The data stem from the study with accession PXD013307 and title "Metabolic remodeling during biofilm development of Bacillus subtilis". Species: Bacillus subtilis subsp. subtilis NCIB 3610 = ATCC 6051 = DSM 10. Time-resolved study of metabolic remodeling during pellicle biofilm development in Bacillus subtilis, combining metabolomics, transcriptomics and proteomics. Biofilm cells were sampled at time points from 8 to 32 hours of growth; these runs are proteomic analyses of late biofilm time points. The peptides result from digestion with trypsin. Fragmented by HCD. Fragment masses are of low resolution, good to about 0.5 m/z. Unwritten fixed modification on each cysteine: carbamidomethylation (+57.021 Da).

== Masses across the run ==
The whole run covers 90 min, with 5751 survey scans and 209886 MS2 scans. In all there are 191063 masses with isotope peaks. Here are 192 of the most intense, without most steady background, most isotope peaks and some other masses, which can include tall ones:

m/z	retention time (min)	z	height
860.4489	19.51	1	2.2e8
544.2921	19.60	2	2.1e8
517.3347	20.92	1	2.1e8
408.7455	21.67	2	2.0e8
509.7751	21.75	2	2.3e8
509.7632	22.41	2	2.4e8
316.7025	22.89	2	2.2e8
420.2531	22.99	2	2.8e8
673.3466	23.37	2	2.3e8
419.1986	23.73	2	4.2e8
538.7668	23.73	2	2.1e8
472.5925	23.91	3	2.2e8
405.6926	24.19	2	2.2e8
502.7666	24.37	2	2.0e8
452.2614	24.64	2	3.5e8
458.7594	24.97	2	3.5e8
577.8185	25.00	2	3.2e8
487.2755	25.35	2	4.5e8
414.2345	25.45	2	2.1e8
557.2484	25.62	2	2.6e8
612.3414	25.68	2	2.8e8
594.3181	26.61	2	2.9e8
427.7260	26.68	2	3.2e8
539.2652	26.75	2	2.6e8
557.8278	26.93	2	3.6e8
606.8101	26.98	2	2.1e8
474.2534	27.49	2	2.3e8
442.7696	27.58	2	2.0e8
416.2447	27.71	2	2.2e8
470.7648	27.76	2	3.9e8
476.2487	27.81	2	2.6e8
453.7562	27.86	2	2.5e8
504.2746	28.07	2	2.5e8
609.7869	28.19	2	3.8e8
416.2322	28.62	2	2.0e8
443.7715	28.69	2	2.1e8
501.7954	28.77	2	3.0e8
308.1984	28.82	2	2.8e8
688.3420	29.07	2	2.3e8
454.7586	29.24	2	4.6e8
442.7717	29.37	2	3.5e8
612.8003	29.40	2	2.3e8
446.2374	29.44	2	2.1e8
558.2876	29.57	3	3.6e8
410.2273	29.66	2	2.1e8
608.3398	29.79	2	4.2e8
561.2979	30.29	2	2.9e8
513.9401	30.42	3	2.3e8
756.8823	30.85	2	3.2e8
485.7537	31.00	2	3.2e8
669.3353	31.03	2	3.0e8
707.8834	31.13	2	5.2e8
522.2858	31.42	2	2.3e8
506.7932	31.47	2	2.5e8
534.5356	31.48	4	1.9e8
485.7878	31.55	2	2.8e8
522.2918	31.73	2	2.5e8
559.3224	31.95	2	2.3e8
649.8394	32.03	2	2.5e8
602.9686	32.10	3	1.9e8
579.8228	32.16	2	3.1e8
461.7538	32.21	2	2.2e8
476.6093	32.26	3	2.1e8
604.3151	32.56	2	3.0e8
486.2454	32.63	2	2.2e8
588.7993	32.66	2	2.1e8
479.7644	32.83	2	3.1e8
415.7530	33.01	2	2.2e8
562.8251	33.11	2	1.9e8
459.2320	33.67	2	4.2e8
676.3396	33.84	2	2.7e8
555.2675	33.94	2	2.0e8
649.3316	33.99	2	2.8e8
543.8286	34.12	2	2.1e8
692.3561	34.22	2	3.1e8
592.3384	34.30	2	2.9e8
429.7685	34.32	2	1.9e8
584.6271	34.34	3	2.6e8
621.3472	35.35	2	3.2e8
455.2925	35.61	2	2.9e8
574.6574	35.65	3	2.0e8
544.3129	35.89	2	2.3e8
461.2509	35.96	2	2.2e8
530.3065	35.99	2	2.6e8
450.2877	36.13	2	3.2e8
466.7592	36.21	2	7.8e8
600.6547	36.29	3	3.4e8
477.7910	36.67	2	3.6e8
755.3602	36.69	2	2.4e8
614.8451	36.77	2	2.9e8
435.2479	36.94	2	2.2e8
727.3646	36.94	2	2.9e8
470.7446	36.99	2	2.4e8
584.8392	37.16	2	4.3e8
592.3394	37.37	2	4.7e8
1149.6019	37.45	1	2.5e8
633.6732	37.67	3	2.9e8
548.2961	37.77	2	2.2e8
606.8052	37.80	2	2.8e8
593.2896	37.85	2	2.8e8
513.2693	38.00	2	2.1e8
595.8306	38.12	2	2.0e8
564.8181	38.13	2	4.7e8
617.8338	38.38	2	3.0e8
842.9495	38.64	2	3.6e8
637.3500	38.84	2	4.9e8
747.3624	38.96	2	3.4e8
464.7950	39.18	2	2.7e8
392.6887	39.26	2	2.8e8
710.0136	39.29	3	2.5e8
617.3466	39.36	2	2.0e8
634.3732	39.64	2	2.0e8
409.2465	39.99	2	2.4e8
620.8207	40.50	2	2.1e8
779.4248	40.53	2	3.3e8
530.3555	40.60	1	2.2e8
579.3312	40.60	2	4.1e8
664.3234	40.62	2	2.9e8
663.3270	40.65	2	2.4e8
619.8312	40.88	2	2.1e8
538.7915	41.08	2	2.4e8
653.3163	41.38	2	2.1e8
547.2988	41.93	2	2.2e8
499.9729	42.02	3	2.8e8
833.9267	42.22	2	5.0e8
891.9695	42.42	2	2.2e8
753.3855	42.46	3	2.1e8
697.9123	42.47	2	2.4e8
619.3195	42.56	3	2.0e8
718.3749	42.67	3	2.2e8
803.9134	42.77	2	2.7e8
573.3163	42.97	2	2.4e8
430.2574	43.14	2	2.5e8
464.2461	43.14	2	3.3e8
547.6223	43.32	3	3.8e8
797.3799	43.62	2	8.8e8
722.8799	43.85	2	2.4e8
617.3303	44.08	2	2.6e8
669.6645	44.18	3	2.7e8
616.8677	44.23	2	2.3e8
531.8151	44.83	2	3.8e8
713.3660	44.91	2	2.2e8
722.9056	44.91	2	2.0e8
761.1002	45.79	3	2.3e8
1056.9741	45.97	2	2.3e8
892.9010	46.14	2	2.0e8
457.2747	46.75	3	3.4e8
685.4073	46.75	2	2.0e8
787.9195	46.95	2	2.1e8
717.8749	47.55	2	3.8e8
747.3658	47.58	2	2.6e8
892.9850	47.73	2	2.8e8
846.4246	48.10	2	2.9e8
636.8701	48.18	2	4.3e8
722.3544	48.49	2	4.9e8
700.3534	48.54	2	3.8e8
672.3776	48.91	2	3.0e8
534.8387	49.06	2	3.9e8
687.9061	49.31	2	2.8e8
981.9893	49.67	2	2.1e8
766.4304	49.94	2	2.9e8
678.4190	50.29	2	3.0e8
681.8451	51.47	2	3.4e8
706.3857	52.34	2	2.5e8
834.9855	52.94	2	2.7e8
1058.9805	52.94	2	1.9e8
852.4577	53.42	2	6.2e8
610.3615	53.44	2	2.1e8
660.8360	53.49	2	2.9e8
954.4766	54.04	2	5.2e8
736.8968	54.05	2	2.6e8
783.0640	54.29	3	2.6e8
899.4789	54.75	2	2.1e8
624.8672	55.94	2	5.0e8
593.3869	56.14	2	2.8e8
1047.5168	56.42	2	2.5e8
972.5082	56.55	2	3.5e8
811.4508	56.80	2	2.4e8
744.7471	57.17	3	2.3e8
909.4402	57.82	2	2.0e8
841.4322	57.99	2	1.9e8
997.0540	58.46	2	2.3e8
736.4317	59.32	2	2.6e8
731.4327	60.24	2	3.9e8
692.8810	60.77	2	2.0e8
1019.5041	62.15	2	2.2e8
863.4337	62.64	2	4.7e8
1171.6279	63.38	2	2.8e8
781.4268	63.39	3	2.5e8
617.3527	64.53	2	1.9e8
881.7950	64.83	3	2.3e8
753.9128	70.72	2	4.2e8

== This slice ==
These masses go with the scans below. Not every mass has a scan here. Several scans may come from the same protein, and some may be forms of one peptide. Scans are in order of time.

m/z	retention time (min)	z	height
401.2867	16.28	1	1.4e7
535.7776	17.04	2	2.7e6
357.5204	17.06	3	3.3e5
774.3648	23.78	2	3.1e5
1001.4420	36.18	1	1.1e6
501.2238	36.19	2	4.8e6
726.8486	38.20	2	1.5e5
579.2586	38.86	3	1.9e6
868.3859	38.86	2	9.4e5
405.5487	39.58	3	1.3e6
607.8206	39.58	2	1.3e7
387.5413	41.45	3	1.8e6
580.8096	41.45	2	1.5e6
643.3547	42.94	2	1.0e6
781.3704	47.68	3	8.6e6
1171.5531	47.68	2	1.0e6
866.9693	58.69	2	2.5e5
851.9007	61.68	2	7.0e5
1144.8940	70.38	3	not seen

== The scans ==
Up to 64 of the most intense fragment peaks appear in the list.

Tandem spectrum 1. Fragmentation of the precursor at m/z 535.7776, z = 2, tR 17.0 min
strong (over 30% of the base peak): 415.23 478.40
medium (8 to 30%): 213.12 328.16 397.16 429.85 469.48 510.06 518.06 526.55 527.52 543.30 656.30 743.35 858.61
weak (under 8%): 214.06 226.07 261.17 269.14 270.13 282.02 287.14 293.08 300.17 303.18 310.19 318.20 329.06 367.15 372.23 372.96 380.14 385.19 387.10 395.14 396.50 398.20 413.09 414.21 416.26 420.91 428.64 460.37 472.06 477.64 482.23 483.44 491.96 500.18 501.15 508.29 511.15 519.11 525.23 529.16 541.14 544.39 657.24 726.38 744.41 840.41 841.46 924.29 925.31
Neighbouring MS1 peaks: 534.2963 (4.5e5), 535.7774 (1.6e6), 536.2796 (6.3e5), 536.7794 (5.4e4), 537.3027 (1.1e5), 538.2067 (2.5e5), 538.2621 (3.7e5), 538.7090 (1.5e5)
Labelled peaks:
261.17: y2
318.20: y3
415.23: y4
543.30: y5
743.35: y7
372.23: y7(2+)
858.61: y8
429.85: y8(2+)
478.40: y9(2+)
213.12: b2
328.16: b3
656.30: b6
726.38: y7-NH3
840.41: y8-H2O
841.46: y8-NH3
469.48: y9-H2O(2+)
310.19: b3-H2O
397.16: b4-H2O
387.10: a4
526.55: prec-H2O(2+)
416.26: y4 isotope
544.39: y5 isotope
657.24: b6 isotope
744.41: y7 isotope
First choice: DPDSIKPGNK
ID confidence: very strong, 99%

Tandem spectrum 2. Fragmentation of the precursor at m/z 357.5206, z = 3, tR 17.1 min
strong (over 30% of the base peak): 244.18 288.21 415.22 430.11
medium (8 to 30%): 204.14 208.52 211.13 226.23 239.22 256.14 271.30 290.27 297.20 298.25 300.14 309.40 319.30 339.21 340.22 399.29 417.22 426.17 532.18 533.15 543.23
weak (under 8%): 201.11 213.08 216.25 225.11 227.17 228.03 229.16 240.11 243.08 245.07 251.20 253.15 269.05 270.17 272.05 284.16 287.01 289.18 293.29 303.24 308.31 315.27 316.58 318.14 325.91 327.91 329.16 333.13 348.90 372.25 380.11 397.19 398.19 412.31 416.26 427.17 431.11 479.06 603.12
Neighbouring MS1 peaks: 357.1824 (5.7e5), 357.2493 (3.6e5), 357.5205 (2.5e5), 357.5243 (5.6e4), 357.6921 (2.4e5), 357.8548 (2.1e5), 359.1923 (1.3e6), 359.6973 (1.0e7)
The same neutral mass as scan 1, in a different charge state and at about the same time. The peaks in common include that scan's b2, y3, y5 and y8(2+).
Labelled peaks:
318.14: y3
543.23: y5
430.11: y8(2+)
213.08: b2
244.18: y2-NH3
300.14: a3 or y3-H2O
415.22: y4 or b4
First choice: DPDSIKPGNK
ID confidence: very strong, 99%

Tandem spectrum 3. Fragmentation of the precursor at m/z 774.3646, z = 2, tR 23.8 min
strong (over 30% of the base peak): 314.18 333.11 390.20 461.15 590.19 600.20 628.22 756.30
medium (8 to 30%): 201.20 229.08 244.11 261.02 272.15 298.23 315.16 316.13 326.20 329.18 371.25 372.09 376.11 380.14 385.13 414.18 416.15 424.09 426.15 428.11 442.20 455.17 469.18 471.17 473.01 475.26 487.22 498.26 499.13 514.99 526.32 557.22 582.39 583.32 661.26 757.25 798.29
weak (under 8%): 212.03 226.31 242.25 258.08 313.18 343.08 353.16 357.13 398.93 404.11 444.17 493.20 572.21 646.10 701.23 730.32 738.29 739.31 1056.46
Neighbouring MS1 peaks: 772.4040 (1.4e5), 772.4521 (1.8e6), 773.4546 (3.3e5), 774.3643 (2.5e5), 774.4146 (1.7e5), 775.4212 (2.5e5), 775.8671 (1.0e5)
Labelled peaks:
261.02: y2
229.08: b2
376.11: b3
244.11: y2-NH3
212.03: b2-NH3
201.20: a2
First choice: NNFNNNENNLVNK
ID confidence: strong, 90%

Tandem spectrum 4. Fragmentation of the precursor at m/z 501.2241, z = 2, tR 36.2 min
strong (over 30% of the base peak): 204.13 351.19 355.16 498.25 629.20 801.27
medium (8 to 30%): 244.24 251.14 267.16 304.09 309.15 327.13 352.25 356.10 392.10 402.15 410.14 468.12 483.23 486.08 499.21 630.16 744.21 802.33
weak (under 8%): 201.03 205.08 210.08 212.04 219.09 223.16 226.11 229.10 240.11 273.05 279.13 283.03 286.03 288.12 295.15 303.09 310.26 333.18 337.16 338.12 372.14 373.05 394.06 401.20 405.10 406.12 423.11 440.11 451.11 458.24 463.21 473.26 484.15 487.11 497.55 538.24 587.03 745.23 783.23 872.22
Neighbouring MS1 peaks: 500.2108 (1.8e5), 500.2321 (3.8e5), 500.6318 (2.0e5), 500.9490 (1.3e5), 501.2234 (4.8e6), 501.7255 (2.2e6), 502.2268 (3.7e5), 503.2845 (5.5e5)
Labelled peaks:
204.13: y2
351.19: y3
498.25: y4
629.20: y5
744.21: y6
801.27: y7
201.03: b2
373.05: b4
333.18: y3-H2O
783.23: y7-H2O
392.10: y7-H2O(2+)
240.11: b3-H2O
355.16: b4-H2O
486.08: b5-H2O
352.25: y3 isotope
356.10: b4-H2O isotope
487.11: b5-H2O isotope
499.21: y4 isotope
630.16: y5 isotope
745.23: y6 isotope
802.33: y7 isotope
First choice: EAGDMFFGK
ID confidence: very strong, 99%

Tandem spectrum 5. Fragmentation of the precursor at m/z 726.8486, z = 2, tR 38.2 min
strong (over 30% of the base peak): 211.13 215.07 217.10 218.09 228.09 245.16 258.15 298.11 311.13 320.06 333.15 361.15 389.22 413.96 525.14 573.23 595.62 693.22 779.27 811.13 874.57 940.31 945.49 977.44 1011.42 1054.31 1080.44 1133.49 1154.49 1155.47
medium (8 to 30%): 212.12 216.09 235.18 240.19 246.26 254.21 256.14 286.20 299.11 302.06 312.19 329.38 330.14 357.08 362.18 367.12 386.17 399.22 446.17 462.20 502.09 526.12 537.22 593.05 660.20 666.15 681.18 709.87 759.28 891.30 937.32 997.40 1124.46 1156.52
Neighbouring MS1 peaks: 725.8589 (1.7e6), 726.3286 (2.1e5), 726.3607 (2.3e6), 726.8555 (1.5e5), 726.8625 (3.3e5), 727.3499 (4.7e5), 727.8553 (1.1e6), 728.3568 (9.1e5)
Labelled peaks:
389.22: y3
573.23: y5
874.57: y8
945.49: y9
1133.49: y11
320.06: b3
302.06: b3-H2O
First choice: DGM(+15.99)STADVSAILEK
ID confidence: strong, 90%

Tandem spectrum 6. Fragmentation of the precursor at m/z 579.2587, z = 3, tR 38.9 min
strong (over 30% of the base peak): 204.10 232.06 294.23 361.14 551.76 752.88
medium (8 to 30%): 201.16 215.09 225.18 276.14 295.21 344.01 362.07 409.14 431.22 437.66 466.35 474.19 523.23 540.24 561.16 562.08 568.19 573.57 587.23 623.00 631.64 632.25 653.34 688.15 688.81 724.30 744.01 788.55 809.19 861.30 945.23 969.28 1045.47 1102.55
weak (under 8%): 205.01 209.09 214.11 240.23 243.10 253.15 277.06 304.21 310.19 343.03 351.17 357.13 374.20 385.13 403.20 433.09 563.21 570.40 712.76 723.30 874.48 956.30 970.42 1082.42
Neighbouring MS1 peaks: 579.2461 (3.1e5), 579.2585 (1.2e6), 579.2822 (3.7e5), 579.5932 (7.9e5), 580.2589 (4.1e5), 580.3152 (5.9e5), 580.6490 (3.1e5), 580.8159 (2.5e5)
Labelled peaks:
294.23: y2
409.14: y3
540.24: y4
653.34: y5
724.30: y6
861.30: y7
431.22: y7(2+)
1045.47: y9
1102.55: y10
551.76: y10(2+)
632.25: y11(2+)
688.81: y12(2+)
752.88: y13(2+)
788.55: y14(2+)
232.06: b2
361.14: b3
474.19: b4
276.14: y2-H2O
744.01: y13-H2O(2+)
214.11: b2-H2O
343.03: b3-H2O
712.76: b13-H2O(2+)
204.10: a2
523.23: y9(2+) or y4-NH3
573.57: prec-H2O(3+)
362.07: b3 isotope
First choice: CAELCGPSHALMDFK
ID confidence: very strong, 99%

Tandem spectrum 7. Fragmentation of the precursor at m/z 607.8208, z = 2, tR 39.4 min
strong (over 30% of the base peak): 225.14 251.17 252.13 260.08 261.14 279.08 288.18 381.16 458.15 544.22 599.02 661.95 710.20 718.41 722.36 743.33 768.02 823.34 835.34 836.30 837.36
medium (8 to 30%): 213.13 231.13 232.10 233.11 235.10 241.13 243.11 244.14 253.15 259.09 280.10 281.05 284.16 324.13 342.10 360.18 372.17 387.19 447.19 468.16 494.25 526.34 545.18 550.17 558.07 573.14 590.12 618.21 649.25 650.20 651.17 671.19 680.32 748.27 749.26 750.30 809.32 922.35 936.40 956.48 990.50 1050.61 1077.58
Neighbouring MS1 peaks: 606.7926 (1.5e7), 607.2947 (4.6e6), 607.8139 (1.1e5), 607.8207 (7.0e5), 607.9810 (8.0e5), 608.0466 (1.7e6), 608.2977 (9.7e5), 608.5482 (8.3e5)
Labelled peaks:
360.18: y4
447.19: y5
544.22: y6
990.50: y9
1077.58: y10
225.14: b2
372.17: b3
558.07: b4
671.19: b5
243.11: y3-H2O
244.14: y3-NH3
342.10: y4-H2O
750.30: b6-H2O
837.36: b7-H2O
936.40: b8-H2O
1050.61: b10-H2O
599.02: prec-H2O(2+)
545.18: y6 isotope
First choice: HSFWIPSVGGK
ID confidence: very strong, 99%

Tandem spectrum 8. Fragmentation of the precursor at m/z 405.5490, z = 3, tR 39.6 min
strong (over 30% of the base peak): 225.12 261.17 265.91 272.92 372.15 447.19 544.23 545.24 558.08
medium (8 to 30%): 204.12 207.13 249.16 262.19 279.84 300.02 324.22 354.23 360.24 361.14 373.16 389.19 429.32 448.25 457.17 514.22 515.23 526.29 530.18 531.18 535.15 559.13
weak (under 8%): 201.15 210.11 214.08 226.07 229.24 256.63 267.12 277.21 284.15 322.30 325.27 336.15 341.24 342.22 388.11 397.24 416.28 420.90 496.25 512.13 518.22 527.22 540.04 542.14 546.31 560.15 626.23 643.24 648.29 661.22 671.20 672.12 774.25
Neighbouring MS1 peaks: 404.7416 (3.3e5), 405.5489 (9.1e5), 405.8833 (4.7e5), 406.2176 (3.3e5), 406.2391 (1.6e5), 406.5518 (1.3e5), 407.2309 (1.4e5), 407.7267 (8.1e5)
Same neutral mass as scan 7, in a different charge state and at about the same time. The peaks in common include that scan's b2, b3, b4, y4, y5 and y6.
Labelled peaks:
204.12: y2
261.17: y3
360.24: y4
447.19: y5
544.23: y6
272.92: y6(2+)
225.12: b2
372.15: b3
558.08: b4
279.84: b4(2+)
336.15: b5(2+)
535.15: b10(2+)
342.22: y4-H2O
207.13: b2-H2O
354.23: b3-H2O
361.14: y4 isotope
448.25: y5 isotope
545.24: y6 isotope
First choice: HSFWIPSVGGK
ID confidence: very strong, 99%

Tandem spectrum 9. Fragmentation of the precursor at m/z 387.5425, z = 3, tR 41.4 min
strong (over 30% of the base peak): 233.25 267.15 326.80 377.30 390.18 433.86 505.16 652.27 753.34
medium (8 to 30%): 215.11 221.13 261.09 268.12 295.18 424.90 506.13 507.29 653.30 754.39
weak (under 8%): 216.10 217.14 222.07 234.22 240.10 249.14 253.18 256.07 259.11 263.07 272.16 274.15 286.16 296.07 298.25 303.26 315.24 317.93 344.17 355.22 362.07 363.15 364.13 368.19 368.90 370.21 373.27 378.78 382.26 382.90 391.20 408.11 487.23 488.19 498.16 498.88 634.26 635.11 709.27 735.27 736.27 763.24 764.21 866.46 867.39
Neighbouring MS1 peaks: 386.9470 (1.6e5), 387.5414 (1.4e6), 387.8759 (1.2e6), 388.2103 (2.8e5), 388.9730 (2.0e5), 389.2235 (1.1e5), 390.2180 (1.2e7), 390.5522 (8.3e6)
Labelled peaks:
303.26: y2
390.18: y3
505.16: y4
253.18: y4(2+)
652.27: y5
326.80: y5(2+)
753.34: y6
377.30: y6(2+)
866.46: y7
433.86: y7(2+)
295.18: b2
408.11: b3
286.16: y2-NH3
424.90: y7-H2O(2+)
267.15: a2
391.20: y3 isotope
506.13: y4 isotope
653.30: y5 isotope
754.39: y6 isotope
867.39: y7 isotope
First choice: FFLTFDSKR
ID confidence: very strong, 99%

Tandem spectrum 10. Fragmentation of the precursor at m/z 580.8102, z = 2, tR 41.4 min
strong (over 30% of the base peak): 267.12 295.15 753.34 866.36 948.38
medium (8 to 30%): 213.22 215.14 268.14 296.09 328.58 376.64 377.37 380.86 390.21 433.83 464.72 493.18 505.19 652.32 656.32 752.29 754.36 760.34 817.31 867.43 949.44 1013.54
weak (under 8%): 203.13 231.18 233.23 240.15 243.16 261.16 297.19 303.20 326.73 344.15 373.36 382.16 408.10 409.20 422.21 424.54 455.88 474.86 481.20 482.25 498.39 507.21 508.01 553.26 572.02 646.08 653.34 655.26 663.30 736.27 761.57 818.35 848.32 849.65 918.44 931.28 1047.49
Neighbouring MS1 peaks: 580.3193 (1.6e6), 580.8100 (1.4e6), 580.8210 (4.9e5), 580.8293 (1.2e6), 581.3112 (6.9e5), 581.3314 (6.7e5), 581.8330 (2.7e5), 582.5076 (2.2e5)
The same neutral mass as scan 9, at another charge and at about the same time. Recurring here: scan 9's y2, y4, y5, y5(2+), y6, y6(2+), y7 and y7(2+).
Labelled peaks:
303.20: y2
505.19: y4
652.32: y5
326.73: y5(2+)
753.34: y6
377.37: y6(2+)
866.36: y7
433.83: y7(2+)
1013.54: y8
507.21: y8(2+)
295.15: b2
408.10: b3
656.32: b5
736.27: y6-NH3
267.12: a2
390.21: y3 or b3-H2O
653.34: y5 isotope
754.36: y6 isotope
867.43: y7 isotope
First choice: FFLTFDSKR
ID confidence: very strong, 99%

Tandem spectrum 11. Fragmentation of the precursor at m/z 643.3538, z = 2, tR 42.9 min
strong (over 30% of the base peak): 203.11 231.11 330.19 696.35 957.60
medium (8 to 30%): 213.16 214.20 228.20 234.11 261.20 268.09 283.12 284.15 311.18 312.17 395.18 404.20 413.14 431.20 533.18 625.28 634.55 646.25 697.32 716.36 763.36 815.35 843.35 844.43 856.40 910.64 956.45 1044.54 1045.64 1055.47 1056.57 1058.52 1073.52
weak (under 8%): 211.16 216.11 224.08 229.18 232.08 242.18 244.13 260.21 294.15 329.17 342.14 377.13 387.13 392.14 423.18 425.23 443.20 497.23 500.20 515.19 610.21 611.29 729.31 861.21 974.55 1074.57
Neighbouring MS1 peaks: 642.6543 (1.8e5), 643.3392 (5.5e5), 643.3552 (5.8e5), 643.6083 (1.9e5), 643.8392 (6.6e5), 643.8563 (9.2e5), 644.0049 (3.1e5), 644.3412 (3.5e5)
Labelled peaks:
260.21: y2
716.36: y6
815.35: y7
1058.52: y9
228.20: b2
342.14: b3
242.18: y2-H2O
211.16: b2-NH3
443.20: a4
634.55: prec-H2O(2+)
First choice: LNNEVDDLLIK
ID confidence: strong, 90%

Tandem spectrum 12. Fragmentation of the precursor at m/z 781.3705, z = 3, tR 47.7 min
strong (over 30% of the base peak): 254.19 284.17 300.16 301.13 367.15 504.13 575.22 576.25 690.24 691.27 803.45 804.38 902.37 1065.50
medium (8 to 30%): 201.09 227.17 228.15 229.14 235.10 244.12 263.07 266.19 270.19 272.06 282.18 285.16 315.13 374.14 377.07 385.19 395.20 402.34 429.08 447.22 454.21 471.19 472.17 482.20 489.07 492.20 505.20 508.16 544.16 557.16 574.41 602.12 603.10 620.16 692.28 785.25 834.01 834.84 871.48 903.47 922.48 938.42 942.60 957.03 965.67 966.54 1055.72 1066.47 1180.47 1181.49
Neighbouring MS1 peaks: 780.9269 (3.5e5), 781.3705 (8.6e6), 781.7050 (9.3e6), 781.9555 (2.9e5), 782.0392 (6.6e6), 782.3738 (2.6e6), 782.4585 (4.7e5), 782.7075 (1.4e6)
Labelled peaks:
284.17: y2
447.22: y3
504.13: y4
575.22: y5
690.24: y6
803.45: y7
402.34: y7(2+)
902.37: y8
1065.50: y9
1180.47: y10
965.67: y17(2+)
300.16: b3
834.01: y14-H2O(2+)
282.18: b3-H2O
395.20: b4-H2O
482.20: b5-H2O
272.06: a3
385.19: a4
505.20: y4 isotope
576.25: y5 isotope
691.27: y6 isotope
804.38: y7 isotope
903.47: y8 isotope
1066.47: y9 isotope
First choice: EGIISSAQDFNDYVIDAGYHK
ID confidence: very strong, 99%

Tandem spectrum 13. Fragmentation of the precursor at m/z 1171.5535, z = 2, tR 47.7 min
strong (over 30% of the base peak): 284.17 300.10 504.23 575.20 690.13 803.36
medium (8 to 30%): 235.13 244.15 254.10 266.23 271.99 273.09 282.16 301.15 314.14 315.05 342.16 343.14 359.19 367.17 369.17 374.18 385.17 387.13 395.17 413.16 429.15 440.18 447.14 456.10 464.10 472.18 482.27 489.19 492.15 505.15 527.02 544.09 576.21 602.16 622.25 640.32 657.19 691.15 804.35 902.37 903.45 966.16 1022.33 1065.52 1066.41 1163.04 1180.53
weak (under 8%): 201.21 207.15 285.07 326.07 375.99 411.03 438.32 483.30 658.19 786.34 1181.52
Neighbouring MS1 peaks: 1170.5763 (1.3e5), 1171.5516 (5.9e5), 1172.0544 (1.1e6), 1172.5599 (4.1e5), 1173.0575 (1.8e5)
Same neutral mass as scan 12, in a different charge state and at about the same time. The peaks in common include that scan's y3, y4, y5, y6, y7, y8, y9 and y10.
Labelled peaks:
284.17: y2
447.14: y3
504.23: y4
575.20: y5
690.13: y6
803.36: y7
902.37: y8
1065.52: y9
1180.53: y10
300.10: b3
413.16: b4
429.15: y3-H2O
282.16: b3-H2O
395.17: b4-H2O
482.27: b5-H2O
640.32: b7-H2O
385.17: a4
472.18: a5
483.30: b5-H2O isotope
505.15: y4 isotope
576.21: y5 isotope
691.15: y6 isotope
804.35: y7 isotope
903.45: y8 isotope
1181.52: y10 isotope
First choice: EGIISSAQDFNDYVIDAGYHK
ID confidence: very strong, 99%

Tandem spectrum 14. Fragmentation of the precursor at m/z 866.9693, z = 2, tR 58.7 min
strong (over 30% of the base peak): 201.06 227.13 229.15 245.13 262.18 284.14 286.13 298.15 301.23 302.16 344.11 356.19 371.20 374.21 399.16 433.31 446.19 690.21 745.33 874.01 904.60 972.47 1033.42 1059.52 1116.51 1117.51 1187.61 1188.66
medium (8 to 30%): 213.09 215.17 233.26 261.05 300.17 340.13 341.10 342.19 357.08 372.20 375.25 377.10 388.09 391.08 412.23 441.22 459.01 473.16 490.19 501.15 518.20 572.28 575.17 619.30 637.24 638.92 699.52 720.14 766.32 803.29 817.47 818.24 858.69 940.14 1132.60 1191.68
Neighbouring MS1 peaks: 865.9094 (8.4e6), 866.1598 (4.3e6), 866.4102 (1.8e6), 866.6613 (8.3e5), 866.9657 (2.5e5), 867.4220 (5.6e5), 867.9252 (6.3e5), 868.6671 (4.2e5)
Labelled peaks:
262.18: y2
446.19: y4
575.17: y5
745.33: y7
972.47: y10
1059.52: y11
1116.51: y12
1187.61: y13
286.13: b3
399.16: b4
371.20: a4
518.20: a5
1117.51: y12 isotope
1188.66: y13 isotope
First choice: GLDLFAGSGGLGIEALSR
ID confidence: very strong, 99%

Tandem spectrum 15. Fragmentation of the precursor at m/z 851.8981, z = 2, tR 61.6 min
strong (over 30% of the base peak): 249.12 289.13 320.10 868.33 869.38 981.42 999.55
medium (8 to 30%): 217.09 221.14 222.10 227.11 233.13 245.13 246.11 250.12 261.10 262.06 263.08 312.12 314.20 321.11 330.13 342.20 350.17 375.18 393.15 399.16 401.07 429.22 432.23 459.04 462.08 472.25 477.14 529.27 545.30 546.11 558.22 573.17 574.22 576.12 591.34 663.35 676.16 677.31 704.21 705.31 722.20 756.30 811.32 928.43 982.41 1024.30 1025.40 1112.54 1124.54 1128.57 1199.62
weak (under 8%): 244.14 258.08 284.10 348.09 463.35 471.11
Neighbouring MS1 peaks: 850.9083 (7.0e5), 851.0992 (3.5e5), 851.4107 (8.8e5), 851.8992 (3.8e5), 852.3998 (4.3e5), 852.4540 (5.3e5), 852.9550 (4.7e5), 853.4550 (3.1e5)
Labelled peaks:
289.13: y3
811.32: y7
868.33: y8
981.42: y9
1112.54: y10
217.09: b2
330.13: b3
477.14: b4
591.34: b5
722.20: b6
312.12: b3-H2O
573.17: b5-H2O
574.22: b5-NH3
704.21: b6-H2O
1124.54: a10
869.38: y8 isotope
982.41: y9 isotope
First choice: ESIFNMIGPYFDGGR
ID confidence: very strong, 99%

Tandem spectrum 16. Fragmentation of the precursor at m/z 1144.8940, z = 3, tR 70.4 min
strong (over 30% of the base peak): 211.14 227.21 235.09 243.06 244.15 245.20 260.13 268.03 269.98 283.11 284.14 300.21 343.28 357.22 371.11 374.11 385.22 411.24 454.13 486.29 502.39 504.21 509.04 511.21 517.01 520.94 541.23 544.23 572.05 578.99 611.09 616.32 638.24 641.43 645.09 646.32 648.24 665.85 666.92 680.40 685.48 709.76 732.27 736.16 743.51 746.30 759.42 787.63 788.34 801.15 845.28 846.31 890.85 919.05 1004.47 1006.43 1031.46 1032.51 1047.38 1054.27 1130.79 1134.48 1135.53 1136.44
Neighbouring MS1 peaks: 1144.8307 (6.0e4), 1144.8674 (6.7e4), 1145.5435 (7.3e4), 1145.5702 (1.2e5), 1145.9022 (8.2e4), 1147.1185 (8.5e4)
Labelled peaks: nothing assigned
First choice: no reliable match

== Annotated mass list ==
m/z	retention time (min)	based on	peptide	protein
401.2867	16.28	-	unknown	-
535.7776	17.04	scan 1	DPDSIKPGNK	ctaC
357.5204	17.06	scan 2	DPDSIKPGNK	ctaC
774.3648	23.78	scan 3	NNFNNNENNLVNK	repN
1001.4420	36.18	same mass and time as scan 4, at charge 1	EAGDMFFGK	ctaC
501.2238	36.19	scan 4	EAGDMFFGK	ctaC
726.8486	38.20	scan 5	DGM(+15.99)STADVSAILEK	yqzC
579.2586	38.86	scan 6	CAELCGPSHALMDFK	ctaC
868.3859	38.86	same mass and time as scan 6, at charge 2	CAELCGPSHALMDFK	ctaC
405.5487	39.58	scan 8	HSFWIPSVGGK	ctaC
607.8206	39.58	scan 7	HSFWIPSVGGK	ctaC
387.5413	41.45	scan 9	FFLTFDSKR	ctaC
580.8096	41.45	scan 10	FFLTFDSKR	ctaC
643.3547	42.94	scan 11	LNNEVDDLLIK	repN
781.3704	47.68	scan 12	EGIISSAQDFNDYVIDAGYHK	yqzC
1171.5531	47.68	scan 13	EGIISSAQDFNDYVIDAGYHK	yqzC
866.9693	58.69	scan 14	GLDLFAGSGGLGIEALSR	ylbH
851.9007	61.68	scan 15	ESIFNMIGPYFDGGR	ylbH
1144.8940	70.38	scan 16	unknown	-

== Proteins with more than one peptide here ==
- Scans 1, 2, 4, 6, 7, 8, 9 and 10: 5 peptides of Cytochrome c oxidase subunit 2 (ctaC, P24011). These scans cover residues 176-186, 197-205, 208-231 and 319-328 of its 356 residues.
- Scans 3 and 11: 2 peptides of DNA topoisomerase (repN, S5DPT5). These scans cover residues 122-132 and 193-205 of its 287 residues.
- Scans 5, 12 and 13: 2 peptides of Uncharacterized protein YqzC (yqzC, O32023). These scans cover residues 96-130 of its 154 residues.
- Scans 14 and 15: 2 peptides of Putative rRNA methyltransferase YlbH (ylbH, O34331). These scans cover residues 30-62 of its 184 residues.